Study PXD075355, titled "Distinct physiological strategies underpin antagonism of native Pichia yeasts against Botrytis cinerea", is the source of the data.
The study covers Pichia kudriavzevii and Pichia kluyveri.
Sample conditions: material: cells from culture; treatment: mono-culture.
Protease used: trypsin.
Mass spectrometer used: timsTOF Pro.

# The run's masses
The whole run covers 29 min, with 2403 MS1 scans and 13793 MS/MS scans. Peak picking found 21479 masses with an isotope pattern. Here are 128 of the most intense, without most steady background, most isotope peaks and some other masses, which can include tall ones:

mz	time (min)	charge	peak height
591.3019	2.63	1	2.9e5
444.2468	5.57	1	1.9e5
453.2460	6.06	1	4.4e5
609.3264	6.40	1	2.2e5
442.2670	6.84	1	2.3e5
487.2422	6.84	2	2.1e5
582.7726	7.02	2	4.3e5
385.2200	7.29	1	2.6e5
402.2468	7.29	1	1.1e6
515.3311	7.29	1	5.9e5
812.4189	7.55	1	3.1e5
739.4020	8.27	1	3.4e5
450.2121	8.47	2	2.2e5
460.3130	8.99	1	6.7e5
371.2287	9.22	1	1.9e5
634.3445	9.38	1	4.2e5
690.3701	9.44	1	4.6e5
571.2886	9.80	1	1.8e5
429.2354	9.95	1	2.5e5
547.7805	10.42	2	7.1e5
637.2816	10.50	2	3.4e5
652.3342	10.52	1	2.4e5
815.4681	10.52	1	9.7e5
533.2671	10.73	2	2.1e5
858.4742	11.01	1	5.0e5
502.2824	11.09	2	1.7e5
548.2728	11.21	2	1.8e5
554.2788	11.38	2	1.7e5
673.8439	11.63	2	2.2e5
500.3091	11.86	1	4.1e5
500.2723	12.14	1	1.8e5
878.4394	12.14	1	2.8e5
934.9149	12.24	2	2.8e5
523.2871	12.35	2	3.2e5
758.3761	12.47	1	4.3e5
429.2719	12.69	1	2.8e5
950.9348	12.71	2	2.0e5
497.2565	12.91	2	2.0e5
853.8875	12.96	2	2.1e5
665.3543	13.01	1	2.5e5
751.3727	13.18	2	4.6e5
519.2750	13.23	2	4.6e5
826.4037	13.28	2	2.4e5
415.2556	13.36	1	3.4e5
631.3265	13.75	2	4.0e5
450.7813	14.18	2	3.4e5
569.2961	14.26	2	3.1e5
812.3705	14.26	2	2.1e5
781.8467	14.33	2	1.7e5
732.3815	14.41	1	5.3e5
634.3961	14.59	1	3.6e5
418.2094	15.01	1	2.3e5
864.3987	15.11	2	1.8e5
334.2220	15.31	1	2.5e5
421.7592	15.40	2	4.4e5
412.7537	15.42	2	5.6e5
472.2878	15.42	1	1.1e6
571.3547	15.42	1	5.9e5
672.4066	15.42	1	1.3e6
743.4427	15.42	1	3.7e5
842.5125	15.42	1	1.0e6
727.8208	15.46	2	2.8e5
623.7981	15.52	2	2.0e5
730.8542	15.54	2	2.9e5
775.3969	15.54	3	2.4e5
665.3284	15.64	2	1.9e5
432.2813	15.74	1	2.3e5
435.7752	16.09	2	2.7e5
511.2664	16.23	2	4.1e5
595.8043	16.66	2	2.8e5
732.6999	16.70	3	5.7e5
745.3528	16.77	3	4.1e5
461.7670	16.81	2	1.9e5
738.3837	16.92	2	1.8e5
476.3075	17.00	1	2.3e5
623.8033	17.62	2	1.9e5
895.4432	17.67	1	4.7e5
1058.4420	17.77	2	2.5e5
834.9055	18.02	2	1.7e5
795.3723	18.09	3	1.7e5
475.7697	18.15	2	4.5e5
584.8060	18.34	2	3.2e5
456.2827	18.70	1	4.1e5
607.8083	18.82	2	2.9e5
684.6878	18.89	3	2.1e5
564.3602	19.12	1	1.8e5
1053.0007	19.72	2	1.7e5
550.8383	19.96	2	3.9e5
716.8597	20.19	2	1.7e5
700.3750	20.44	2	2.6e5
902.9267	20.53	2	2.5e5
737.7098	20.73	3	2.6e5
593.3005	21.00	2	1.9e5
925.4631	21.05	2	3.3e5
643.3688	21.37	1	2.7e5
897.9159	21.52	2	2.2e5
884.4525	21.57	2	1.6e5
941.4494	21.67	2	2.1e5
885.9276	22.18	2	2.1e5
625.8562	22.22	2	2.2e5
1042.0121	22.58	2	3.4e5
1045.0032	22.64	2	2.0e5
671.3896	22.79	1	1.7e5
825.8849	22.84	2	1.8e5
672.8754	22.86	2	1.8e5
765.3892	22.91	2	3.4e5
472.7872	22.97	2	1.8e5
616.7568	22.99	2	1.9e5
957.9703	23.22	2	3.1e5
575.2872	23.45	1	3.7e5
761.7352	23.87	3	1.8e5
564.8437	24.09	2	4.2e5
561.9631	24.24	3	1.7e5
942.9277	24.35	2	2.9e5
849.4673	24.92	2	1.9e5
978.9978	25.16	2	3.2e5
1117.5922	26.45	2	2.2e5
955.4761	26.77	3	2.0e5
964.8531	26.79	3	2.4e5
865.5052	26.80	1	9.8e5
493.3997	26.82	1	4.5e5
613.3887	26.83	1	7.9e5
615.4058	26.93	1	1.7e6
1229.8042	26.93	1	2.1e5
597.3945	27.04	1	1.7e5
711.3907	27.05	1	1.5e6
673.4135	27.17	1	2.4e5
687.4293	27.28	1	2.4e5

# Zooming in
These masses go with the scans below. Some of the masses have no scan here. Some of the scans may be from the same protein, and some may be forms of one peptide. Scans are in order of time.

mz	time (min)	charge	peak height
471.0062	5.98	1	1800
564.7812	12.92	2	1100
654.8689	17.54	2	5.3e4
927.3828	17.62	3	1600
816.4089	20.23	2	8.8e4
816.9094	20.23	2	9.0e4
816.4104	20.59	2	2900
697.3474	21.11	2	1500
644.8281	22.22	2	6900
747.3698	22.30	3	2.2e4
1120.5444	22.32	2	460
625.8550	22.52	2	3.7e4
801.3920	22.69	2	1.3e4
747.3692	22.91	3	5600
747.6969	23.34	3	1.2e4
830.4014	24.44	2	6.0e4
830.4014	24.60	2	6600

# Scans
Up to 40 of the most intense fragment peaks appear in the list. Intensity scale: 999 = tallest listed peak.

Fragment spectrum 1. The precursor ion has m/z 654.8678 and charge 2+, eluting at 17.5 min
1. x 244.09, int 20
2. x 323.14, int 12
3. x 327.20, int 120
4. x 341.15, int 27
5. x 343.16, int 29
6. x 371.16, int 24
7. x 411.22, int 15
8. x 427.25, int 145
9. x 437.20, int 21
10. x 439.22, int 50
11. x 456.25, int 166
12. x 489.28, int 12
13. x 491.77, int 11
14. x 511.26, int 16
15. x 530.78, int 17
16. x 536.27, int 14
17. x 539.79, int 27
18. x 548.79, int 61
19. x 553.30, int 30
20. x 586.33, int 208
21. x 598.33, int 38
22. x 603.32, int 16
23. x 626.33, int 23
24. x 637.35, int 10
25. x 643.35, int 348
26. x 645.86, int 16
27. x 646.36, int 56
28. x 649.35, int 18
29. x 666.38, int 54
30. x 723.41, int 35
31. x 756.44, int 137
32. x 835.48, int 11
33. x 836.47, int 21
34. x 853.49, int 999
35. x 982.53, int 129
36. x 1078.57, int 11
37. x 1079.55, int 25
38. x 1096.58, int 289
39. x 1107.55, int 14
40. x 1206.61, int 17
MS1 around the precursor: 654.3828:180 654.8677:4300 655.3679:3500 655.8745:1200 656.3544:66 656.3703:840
Top candidate: LVNEPLGPSLNR 0.99
Protein: Glucan 1,3-beta-glucosidase (BOH78_1483, A0A1V2LQG4)
Peak annotations: 244.09 int NE, 327.20 b3, 343.16 int VNE, 427.25 y8 2+, 439.22 b4-NH3, 456.25 b4, 489.28 y4, 491.77 y9 2+, 536.27 b5-NH3, 539.79 y10-H2O 2+, 548.79 y10 2+, 553.30 b5, 586.33 y5, 598.33 y11 2+, 626.33 y6-NH3, 643.35 y6, 645.86 prec-H2O 2+, 646.36 prec-NH3 2+, 649.35 b6-NH3, 666.38 b6, 723.41 b7, 756.44 y7, 835.48 y8-H2O, 836.47 y8-NH3, 853.49 y8, 982.53 y9, 1078.57 y10-H2O, 1079.55 y10-NH3, 1096.58 y10

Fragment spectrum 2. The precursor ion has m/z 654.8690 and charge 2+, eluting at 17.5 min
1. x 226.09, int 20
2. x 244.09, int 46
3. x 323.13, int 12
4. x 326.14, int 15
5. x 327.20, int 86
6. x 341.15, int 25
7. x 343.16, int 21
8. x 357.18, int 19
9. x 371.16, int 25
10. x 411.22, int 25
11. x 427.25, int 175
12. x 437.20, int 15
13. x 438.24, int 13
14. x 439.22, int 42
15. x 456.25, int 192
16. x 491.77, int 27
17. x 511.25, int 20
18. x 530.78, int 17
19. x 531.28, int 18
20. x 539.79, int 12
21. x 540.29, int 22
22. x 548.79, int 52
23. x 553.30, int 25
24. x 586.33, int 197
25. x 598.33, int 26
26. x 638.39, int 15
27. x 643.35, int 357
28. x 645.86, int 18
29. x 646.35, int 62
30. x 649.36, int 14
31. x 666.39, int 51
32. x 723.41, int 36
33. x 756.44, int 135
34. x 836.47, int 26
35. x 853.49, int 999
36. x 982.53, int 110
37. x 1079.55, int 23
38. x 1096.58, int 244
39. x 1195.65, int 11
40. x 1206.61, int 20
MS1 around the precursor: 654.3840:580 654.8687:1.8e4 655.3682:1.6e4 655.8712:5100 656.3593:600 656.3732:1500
The same precursor as scan 1 and at about the same time. The peaks in common include scan 1's y7, y8, y8 2+, y9, y9 2+, y10, y10 2+ and y11 2+.
Top candidate: LVNEPLGPSLNR 0.99
Protein: Glucan 1,3-beta-glucosidase (BOH78_1483, A0A1V2LQG4)
Peak annotations: 226.09 int NE-H2O, 244.09 int NE, 327.20 b3, 341.15 int NEP, 343.16 int VNE, 427.25 y8 2+, 438.24 b4-H2O, 439.22 b4-NH3, 456.25 b4, 491.77 y9 2+, 539.79 y10-H2O 2+, 548.79 y10 2+, 553.30 b5, 586.33 y5, 598.33 y11 2+, 638.39 a6, 643.35 y6, 645.86 prec-H2O 2+, 646.35 prec-NH3 2+, 649.36 b6-NH3, 666.39 b6, 723.41 b7, 756.44 y7, 836.47 y8-NH3, 853.49 y8, 982.53 y9, 1079.55 y10-NH3, 1096.58 y10, 1195.65 y11

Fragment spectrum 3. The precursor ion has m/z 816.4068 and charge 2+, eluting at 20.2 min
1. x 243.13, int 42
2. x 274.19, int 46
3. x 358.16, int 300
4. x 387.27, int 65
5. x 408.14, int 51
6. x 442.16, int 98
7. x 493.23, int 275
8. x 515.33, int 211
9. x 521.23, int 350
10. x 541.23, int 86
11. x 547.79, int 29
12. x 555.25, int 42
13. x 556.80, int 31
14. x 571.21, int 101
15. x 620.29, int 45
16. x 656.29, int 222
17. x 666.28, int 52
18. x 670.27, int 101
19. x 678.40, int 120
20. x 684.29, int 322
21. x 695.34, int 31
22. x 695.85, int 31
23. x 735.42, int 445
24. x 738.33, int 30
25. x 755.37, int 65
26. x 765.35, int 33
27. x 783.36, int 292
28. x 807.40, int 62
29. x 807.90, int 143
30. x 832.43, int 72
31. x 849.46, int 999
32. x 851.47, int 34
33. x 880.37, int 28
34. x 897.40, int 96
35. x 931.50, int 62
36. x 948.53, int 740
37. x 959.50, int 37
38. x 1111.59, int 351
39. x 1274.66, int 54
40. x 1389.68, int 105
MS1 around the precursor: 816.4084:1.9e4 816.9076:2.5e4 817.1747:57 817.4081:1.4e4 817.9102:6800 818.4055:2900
Top candidate: LEDYYVNGYQIVR 0.99
Protein: Glucan 1,3-beta-glucosidase (BOH78_1483, A0A1V2LQG4)
Peak annotations: 243.13 b2, 274.19 y2, 358.16 b3, 387.27 y3, 408.14 int EDY, 442.16 int DYY, 493.23 a4, 515.33 y4, 521.23 b4, 541.23 int DYYV, 547.79 y9-NH3 2+, 571.21 int EDYY, 656.29 a5, 666.28 b5-H2O, 678.40 y5, 684.29 b5, 695.34 y11 2+, 695.85 y11 2+ iso1, 735.42 y6, 765.35 b6-H2O, 783.36 b6, 807.40 prec-H2O 2+, 807.90 prec-NH3 2+, 832.43 y7-NH3, 849.46 y7, 880.37 b7-NH3, 897.40 b7, 931.50 y8-NH3, 948.53 y8, 1111.59 y9, 1274.66 y10, 1389.68 y11

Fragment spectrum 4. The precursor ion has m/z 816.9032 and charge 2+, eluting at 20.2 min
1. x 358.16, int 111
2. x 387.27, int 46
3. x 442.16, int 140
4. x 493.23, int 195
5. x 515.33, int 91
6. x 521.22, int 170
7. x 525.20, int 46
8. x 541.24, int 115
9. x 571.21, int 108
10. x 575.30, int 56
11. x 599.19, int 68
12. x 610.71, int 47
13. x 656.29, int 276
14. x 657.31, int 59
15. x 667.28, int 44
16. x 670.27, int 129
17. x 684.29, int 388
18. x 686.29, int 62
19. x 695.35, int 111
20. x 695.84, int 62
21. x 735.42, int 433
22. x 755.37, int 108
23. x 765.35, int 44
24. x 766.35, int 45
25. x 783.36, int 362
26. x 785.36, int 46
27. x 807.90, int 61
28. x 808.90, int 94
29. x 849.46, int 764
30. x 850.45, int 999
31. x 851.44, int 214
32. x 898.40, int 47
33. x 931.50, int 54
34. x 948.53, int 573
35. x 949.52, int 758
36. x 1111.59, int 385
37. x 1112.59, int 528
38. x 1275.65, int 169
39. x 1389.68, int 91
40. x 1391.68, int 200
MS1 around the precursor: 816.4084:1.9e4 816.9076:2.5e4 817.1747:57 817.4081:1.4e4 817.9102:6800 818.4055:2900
Against scan 3, the neutral mass is about 0.99 Da heavier. The peaks in common include scan 3's b3, b4, b5, b6, y3, y4 and y6. Shifted by that mass: that scan's b7 to 898.40, y7 to 850.45, y8 to 949.52, y9 to 1112.59, y10 to 1275.65.
Top candidate: LEDYYVN[Deamidated]GYQIVR 0.98
Protein: Glucan 1,3-beta-glucosidase (BOH78_1483, A0A1V2LQG4)
Peak annotations: 358.16 b3, 387.27 y3, 493.23 a4, 515.33 y4, 521.22 b4, 541.24 int DYYV, 571.21 int EDYY, 656.29 a5, 684.29 b5, 695.84 y11 2+, 735.42 y6, 755.37 a6, 765.35 b6-H2O, 783.36 b6, 807.90 prec-H2O 2+, 850.45 y7, 898.40 b7, 949.52 y8, 1112.59 y9, 1275.65 y10

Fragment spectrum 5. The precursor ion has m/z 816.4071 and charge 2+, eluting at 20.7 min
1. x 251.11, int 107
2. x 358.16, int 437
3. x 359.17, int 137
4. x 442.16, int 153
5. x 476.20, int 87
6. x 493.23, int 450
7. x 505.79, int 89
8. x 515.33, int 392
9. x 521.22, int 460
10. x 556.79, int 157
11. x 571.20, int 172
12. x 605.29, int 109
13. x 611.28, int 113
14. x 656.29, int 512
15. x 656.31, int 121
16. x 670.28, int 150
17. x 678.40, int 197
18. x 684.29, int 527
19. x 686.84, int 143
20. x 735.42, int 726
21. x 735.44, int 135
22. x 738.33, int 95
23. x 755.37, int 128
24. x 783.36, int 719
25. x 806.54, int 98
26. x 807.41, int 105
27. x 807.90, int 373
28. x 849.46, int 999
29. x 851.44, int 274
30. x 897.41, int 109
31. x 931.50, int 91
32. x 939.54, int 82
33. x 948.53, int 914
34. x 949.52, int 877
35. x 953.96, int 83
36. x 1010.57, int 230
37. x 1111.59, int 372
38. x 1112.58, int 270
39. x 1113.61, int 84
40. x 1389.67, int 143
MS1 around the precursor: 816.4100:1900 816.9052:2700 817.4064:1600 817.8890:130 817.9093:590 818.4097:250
Same precursor as scan 3 and at about the same time. Shared peaks include that scan's b6, b7, y4, y6, y7, y8, y9 and y11.
Top candidate: LEDYYVNGYQIVR 0.99
Protein: Glucan 1,3-beta-glucosidase (BOH78_1483, A0A1V2LQG4)
Peak annotations: 358.16 b3, 493.23 a4, 515.33 y4, 521.22 b4, 656.29 a5, 684.29 b5, 686.84 y11-NH3 2+, 735.42 y6, 783.36 b6, 807.41 prec-H2O 2+, 807.90 prec-NH3 2+, 849.46 y7, 897.41 b7, 931.50 y8-NH3, 948.53 y8, 1111.59 y9, 1389.67 y11

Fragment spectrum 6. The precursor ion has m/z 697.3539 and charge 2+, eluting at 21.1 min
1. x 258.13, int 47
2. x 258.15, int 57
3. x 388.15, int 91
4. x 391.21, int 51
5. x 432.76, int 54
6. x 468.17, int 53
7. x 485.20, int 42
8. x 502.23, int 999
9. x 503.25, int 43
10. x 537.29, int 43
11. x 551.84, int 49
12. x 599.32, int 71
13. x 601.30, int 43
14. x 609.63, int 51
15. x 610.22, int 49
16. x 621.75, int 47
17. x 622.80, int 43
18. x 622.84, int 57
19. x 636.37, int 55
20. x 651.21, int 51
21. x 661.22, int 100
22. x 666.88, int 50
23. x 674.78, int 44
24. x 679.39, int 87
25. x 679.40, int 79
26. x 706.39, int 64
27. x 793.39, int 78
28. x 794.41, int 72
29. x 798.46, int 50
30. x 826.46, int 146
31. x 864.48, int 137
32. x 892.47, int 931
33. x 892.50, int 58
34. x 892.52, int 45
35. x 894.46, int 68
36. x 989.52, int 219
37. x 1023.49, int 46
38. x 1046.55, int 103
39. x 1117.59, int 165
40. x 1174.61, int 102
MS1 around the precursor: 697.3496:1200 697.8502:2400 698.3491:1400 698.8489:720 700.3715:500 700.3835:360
Top candidate: AWIDLHGVPGSQN 0.90
Protein: Glucan 1,3-beta-glucosidase (BOH78_1483, A0A1V2LQG4)
Peak annotations: 258.13 b2, 388.15 y4-NH3, 391.21 int HGVP, 485.20 y5-NH3, 502.23 y5, 503.25 y10-H2O 2+, 599.32 b5, 601.30 y6, 622.80 b12-NH3 2+, 793.39 b7, 892.47 b8, 989.52 b9, 1023.49 y10, 1046.55 b10

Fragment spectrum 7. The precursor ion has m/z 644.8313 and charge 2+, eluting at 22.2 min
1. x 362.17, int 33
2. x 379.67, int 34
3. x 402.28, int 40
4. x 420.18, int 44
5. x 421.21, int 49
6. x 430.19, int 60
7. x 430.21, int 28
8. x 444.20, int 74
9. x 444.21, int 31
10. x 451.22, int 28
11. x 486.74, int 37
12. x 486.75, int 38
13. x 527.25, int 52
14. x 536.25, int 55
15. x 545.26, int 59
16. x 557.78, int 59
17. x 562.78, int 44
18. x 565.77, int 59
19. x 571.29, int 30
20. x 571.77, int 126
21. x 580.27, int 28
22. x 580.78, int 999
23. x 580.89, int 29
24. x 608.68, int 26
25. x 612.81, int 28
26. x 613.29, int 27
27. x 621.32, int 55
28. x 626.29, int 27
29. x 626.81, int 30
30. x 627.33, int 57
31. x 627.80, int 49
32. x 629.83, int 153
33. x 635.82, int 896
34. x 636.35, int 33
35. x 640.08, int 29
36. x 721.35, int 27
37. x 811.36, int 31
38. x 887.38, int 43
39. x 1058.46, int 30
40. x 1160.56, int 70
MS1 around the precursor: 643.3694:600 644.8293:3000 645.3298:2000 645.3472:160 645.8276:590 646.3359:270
Top candidate: no peptide assigned

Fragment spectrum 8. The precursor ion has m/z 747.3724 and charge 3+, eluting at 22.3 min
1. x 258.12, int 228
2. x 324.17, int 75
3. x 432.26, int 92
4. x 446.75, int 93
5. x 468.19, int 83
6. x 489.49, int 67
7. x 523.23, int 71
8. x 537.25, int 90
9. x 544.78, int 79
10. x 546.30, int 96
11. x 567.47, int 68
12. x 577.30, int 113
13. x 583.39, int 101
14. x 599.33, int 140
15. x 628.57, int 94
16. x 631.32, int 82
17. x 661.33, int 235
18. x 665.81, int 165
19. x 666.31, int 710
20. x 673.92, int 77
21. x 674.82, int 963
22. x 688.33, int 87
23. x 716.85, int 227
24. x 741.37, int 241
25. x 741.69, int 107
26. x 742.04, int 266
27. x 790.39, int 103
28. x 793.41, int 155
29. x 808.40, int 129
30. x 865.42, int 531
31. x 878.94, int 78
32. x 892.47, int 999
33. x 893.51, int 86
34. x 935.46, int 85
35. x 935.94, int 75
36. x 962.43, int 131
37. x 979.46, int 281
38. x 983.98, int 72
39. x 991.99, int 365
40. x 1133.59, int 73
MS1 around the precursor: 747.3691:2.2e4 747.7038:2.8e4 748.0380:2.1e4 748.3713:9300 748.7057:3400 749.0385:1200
Against scan 6, the neutral mass is about 846.40 Da heavier. The peaks in common include scan 6's b2, b5, b7 and b8.
Top candidate: AWIDLHGVPGSQNGFDNSGLR 0.99
Protein: Glucan 1,3-beta-glucosidase (BOH78_1483, A0A1V2LQG4)
Peak annotations: 258.12 b2, 432.26 y4, 546.30 y5, 599.33 b5, 631.32 b12 2+, 661.33 y6, 665.81 y13-H2O 2+, 666.31 y13-NH3 2+, 674.82 y13 2+, 716.85 b14 2+, 741.37 prec-H2O 3+, 741.69 prec-NH3 3+, 790.39 b15 2+, 793.41 b7, 808.40 y7, 865.42 y8, 892.47 b8, 935.46 y18 2+, 962.43 y9-NH3, 979.46 y9, 991.99 y19 2+, 1133.59 b11

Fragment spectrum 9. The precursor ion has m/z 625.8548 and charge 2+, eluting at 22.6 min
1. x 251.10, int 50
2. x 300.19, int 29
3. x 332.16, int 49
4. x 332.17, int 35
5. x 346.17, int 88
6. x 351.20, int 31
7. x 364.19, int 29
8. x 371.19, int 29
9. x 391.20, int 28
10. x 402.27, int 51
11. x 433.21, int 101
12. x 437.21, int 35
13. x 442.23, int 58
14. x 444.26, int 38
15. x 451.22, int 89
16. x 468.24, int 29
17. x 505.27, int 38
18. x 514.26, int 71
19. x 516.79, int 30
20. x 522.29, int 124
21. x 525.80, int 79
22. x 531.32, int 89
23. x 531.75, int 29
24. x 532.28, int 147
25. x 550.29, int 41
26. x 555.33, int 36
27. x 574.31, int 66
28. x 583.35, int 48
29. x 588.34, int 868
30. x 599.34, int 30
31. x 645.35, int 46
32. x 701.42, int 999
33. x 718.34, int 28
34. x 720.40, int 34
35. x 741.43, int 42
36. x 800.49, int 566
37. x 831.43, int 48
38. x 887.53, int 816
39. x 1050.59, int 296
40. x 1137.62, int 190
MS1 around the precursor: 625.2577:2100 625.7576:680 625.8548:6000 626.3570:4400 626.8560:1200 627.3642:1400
Top candidate: LSYSVLGEIAAK 0.99
Protein: Glucan 1,3-beta-glucosidase (BOH78_1483, A0A1V2LQG4)
Peak annotations: 251.10 int SY, 346.17 b3-H2O, 364.19 b3, 371.19 int GEIA, 402.27 y4, 433.21 b4-H2O, 437.21 int SYSV, 444.26 y9 2+, 451.22 b4, 516.79 y10-H2O 2+, 522.29 a5, 525.80 y10 2+, 531.32 y5, 532.28 b5-H2O, 550.29 b5, 588.34 y6, 645.35 b6-H2O, 701.42 y7, 720.40 b7, 800.49 y8, 831.43 b8-H2O, 887.53 y9, 1050.59 y10, 1137.62 y11

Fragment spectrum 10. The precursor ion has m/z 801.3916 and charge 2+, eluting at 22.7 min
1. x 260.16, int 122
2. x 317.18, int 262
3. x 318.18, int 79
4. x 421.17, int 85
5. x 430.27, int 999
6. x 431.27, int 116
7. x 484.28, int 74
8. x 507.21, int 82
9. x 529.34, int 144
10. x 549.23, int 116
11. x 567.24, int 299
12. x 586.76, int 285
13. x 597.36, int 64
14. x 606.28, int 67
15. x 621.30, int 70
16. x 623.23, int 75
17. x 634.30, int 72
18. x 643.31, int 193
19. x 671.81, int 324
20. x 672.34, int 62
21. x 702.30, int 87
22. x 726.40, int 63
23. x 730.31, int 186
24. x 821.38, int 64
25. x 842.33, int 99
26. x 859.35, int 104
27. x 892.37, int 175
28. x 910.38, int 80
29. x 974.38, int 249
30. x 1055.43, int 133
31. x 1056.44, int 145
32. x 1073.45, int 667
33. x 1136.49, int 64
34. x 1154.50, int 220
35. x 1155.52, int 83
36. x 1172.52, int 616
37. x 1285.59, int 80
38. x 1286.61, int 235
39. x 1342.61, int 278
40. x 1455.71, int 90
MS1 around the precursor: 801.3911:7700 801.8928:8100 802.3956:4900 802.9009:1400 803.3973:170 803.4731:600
Top candidate: YSTSQYEDVVIGIQ 0.99
Protein: Glucan 1,3-beta-glucosidase (BOH78_1483, A0A1V2LQG4)
Peak annotations: 260.16 y2, 317.18 y3, 421.17 b4-H2O, 430.27 y4, 507.21 int YEDV, 529.34 y5, 549.23 b5-H2O, 567.24 b5, 726.40 y7-NH3, 730.31 b6, 842.33 b7-NH3, 859.35 b7, 974.38 b8, 1055.43 b9-H2O, 1056.44 b9-H2O iso1, 1073.45 b9, 1154.50 b10-H2O, 1172.52 b10, 1285.59 b11, 1342.61 b12, 1455.71 b13

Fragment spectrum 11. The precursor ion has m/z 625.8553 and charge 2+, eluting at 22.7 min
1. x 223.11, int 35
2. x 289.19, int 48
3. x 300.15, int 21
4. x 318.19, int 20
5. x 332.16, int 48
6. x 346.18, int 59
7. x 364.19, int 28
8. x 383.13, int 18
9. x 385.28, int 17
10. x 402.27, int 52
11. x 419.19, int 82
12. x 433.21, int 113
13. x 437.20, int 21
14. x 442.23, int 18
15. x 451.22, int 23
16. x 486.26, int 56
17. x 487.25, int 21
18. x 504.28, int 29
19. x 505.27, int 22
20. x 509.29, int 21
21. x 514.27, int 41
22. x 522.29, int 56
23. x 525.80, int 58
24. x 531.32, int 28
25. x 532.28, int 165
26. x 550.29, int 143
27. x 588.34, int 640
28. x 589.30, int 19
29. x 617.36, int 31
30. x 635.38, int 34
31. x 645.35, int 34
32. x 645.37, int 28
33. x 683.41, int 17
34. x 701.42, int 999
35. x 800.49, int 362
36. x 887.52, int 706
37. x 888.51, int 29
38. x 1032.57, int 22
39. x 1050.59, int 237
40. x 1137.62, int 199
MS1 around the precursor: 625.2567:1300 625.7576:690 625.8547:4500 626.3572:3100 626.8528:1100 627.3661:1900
The same precursor as scan 9 and at about the same time. Recurring here: scan 9's y5, y6, y7, y8, y9, y10, y10 2+ and y11.
Top candidate: LSYSVLGEIAAK 0.99
Protein: Glucan 1,3-beta-glucosidase (BOH78_1483, A0A1V2LQG4)
Peak annotations: 289.19 y3, 300.15 int LGE, 346.18 b3-H2O, 364.19 b3, 402.27 y4, 433.21 b4-H2O, 451.22 b4, 522.29 a5, 525.80 y10 2+, 531.32 y5, 532.28 b5-H2O, 550.29 b5, 588.34 y6, 683.41 y7-H2O, 701.42 y7, 800.49 y8, 887.52 y9, 1032.57 y10-H2O, 1050.59 y10, 1137.62 y11

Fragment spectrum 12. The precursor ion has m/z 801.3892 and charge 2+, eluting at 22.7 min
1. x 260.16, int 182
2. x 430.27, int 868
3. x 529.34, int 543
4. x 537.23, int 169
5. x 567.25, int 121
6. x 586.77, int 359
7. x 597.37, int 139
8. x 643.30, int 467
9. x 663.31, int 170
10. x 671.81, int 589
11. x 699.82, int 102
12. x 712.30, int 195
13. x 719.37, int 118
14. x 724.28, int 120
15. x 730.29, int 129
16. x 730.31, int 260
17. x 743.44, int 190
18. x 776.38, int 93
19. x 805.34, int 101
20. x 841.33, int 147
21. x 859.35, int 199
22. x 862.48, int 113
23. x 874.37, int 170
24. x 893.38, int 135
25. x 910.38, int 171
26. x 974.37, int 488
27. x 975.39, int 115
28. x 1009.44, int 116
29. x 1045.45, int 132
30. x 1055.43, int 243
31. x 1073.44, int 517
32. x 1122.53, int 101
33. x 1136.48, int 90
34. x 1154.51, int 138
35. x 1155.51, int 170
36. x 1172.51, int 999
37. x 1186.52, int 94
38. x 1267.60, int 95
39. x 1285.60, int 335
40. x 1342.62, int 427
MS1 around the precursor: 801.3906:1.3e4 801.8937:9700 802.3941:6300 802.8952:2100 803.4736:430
Same precursor as scan 10 and at about the same time. The peaks in common include scan 10's b8, b9, b10, b11, b12, y2, y4 and y5.
Top candidate: YSTSQYEDVVIGIQ 0.99
Protein: Glucan 1,3-beta-glucosidase (BOH78_1483, A0A1V2LQG4)
Peak annotations: 260.16 y2, 430.27 y4, 529.34 y5, 567.25 b5, 712.30 b6-H2O, 730.31 b6, 743.44 y7, 841.33 b7-H2O, 859.35 b7, 974.37 b8, 1045.45 a9, 1055.43 b9-H2O, 1073.44 b9, 1154.51 b10-H2O, 1155.51 b10-NH3, 1172.51 b10, 1267.60 b11-H2O, 1285.60 b11, 1342.62 b12

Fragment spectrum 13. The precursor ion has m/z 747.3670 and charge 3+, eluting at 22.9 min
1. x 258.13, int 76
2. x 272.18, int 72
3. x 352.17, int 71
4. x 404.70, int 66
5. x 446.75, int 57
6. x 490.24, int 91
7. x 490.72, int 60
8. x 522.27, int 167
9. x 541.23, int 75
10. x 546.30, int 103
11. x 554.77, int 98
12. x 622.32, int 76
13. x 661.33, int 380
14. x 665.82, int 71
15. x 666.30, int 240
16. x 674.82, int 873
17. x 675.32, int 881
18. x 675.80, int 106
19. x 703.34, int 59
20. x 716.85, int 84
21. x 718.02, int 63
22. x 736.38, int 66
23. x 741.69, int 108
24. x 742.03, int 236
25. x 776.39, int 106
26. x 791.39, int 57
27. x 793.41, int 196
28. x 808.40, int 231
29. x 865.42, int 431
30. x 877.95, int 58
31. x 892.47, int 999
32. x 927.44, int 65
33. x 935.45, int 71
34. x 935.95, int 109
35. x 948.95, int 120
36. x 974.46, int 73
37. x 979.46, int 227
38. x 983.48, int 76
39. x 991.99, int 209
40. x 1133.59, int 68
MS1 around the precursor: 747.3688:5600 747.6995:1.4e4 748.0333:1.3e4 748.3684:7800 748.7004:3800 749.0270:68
The same precursor as scan 8. Shared peaks include that scan's y5, y6, y7, y8, y9, y13 2+, y18 2+ and y19 2+.
Top candidate: AWIDLHGVPGSQNGFDNSGLR 0.99
Protein: Glucan 1,3-beta-glucosidase (BOH78_1483, A0A1V2LQG4)
Peak annotations: 404.70 y7 2+, 490.24 y9 2+, 546.30 y5, 622.32 b12-H2O 2+, 661.33 y6, 665.82 y13-H2O 2+, 666.30 y13-NH3 2+, 674.82 y13 2+, 675.32 y13 2+ iso1, 716.85 b14 2+, 736.38 b6, 741.69 prec-NH3 3+, 742.03 prec-NH3 3+ iso1, 793.41 b7, 808.40 y7, 865.42 y8, 892.47 b8, 935.45 y18 2+, 935.95 y18 2+ iso1, 979.46 y9, 983.48 y19-NH3 2+, 991.99 y19 2+

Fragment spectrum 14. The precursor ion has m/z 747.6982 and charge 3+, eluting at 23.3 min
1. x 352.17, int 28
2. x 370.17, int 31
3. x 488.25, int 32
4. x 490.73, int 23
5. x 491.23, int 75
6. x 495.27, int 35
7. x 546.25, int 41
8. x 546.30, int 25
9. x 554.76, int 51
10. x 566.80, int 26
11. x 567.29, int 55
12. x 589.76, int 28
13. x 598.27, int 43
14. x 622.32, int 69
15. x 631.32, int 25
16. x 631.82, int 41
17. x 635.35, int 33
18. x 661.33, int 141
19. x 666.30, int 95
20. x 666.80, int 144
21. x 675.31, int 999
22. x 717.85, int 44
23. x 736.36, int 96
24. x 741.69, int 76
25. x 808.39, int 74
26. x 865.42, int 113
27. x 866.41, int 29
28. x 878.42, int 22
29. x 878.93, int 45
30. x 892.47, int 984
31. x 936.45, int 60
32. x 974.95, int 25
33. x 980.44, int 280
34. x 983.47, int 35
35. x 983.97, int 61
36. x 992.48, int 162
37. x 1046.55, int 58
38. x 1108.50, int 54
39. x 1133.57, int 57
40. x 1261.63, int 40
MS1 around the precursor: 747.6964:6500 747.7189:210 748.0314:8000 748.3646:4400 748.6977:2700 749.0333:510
Compared with scan 8, the neutral mass is about 0.98 Da heavier. Shared peaks include scan 8's b8, b11, b12 2+, y5, y6, y7 and y8. Shifted by that mass, divided by the ion's charge: scan 8's y9 to 980.44, y13 2+ to 675.31, y19 2+ to 992.48.
Top candidate: AWIDLHGVPGSQN[Deamidated]GFDNSGLR 0.98
Protein: Glucan 1,3-beta-glucosidase (BOH78_1483, A0A1V2LQG4)
Peak annotations: 370.17 int PGSQ, 490.73 y9 2+, 495.27 b9 2+, 546.25 y10-NH3 2+, 546.30 y5, 554.76 y10 2+, 567.29 b11 2+, 589.76 y11-NH3 2+, 598.27 y11 2+, 622.32 b12-H2O 2+, 631.32 b12 2+, 661.33 y6, 666.30 y13-H2O 2+, 666.80 y13-NH3 2+, 675.31 y13 2+, 741.69 prec-H2O 3+, 808.39 y7, 865.42 y8, 878.42 y17 2+, 878.93 y17 2+ iso1, 892.47 b8, 980.44 y9, 983.47 y19-H2O 2+, 983.97 y19-NH3 2+, 992.48 y19 2+, 1046.55 b10, 1108.50 y10, 1133.57 b11, 1261.63 b12

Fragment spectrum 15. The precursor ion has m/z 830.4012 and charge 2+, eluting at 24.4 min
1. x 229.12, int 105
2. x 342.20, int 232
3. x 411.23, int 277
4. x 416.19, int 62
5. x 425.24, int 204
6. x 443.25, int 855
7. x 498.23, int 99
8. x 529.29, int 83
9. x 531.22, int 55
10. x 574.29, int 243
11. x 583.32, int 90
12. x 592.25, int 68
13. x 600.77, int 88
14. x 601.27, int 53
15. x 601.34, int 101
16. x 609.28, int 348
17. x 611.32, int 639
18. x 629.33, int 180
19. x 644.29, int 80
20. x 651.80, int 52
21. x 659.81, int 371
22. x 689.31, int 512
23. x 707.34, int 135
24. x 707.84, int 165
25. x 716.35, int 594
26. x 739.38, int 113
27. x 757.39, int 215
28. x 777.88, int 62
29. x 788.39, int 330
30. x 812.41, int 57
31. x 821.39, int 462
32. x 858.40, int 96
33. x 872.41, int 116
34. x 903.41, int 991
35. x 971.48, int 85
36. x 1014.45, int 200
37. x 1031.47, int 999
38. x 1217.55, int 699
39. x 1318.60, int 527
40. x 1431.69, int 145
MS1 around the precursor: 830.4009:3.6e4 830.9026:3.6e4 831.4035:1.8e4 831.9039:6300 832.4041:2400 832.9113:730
Top candidate: DILTWQDVDYYTK 0.99
Protein: Glucan 1,3-beta-glucosidase (BOH78_1483, A0A1V2LQG4)
Peak annotations: 229.12 b2, 342.20 b3, 411.23 y3, 416.19 int TWQ, 425.24 b4-H2O, 443.25 b4, 531.22 int TWQD, 574.29 y4, 600.77 y9-NH3 2+, 601.34 a5, 609.28 y9 2+, 611.32 b5-H2O, 629.33 b5, 659.81 y10 2+, 689.31 y5, 707.34 y11-H2O 2+, 707.84 y11-NH3 2+, 716.35 y11 2+, 739.38 b6-H2O, 757.39 b6, 788.39 y6, 821.39 prec-H2O 2+, 872.41 b7, 903.41 y7, 971.48 b8, 1014.45 y8-NH3, 1031.47 y8, 1217.55 y9, 1318.60 y10, 1431.69 y11

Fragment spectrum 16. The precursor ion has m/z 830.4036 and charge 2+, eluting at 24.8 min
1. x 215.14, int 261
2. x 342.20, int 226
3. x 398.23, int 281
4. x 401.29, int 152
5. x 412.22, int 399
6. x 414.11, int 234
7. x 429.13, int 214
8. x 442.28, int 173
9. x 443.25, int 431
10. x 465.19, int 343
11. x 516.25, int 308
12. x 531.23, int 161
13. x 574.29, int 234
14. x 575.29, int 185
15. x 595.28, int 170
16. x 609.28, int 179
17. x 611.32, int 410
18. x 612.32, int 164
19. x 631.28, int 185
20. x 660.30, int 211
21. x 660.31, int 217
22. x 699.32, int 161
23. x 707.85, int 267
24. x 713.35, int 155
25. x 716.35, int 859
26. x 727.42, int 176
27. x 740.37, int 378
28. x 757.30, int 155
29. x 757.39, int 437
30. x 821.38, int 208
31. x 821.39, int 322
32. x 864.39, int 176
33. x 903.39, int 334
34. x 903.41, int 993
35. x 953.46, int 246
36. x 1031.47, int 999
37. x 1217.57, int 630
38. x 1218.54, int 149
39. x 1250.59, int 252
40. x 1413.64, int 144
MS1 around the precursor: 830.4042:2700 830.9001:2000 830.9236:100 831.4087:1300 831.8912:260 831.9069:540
The same precursor as scan 15 and at about the same time. The peaks in common include scan 15's b4, b6, y4, y7, y8, y9, y9 2+ and y11 2+.
Top candidate: DILTWQDVDYYTK 0.99
Protein: Glucan 1,3-beta-glucosidase (BOH78_1483, A0A1V2LQG4)
Peak annotations: 215.14 int LT, 342.20 b3, 443.25 b4, 516.25 y8 2+, 574.29 y4, 609.28 y9 2+, 611.32 b5-H2O, 716.35 y11 2+, 740.37 b6-NH3, 757.39 b6, 821.39 prec-H2O 2+, 903.41 y7, 953.46 b8-H2O, 1031.47 y8, 1217.57 y9

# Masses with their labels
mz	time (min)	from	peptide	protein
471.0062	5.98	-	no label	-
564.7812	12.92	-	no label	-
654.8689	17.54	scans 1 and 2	LVNEPLGPSLNR	Glucan 1,3-beta-glucosidase (A0A1V2LQG4)
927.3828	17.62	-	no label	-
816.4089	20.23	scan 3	LEDYYVNGYQIVR	Glucan 1,3-beta-glucosidase (A0A1V2LQG4)
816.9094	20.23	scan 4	LEDYYVN[Deamidated]GYQIVR	Glucan 1,3-beta-glucosidase (A0A1V2LQG4)
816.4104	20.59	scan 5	LEDYYVNGYQIVR	Glucan 1,3-beta-glucosidase (A0A1V2LQG4)
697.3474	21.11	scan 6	AWIDLHGVPGSQN	Glucan 1,3-beta-glucosidase (A0A1V2LQG4)
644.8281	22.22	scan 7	no label	-
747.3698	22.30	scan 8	AWIDLHGVPGSQNGFDNSGLR	Glucan 1,3-beta-glucosidase (A0A1V2LQG4)
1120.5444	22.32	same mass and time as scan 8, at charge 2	AWIDLHGVPGSQNGFDNSGLR	Glucan 1,3-beta-glucosidase (A0A1V2LQG4)
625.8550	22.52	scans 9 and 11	LSYSVLGEIAAK	Glucan 1,3-beta-glucosidase (A0A1V2LQG4)
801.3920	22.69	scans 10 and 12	YSTSQYEDVVIGIQ	Glucan 1,3-beta-glucosidase (A0A1V2LQG4)
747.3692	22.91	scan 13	AWIDLHGVPGSQNGFDNSGLR	Glucan 1,3-beta-glucosidase (A0A1V2LQG4)
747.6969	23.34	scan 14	AWIDLHGVPGSQN[Deamidated]GFDNSGLR	Glucan 1,3-beta-glucosidase (A0A1V2LQG4)
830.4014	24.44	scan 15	DILTWQDVDYYTK	Glucan 1,3-beta-glucosidase (A0A1V2LQG4)
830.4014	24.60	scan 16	DILTWQDVDYYTK	Glucan 1,3-beta-glucosidase (A0A1V2LQG4)

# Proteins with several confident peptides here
- Scans 1, 2, 3, 4, 5, 6, 8, 9, 10, 11, 12, 13, 14, 15 and 16: 7 peptides of Glucan 1,3-beta-glucosidase (BOH78_1483, A0A1V2LQG4). These scans cover residues 151-222 and 225-237 of its 428 residues.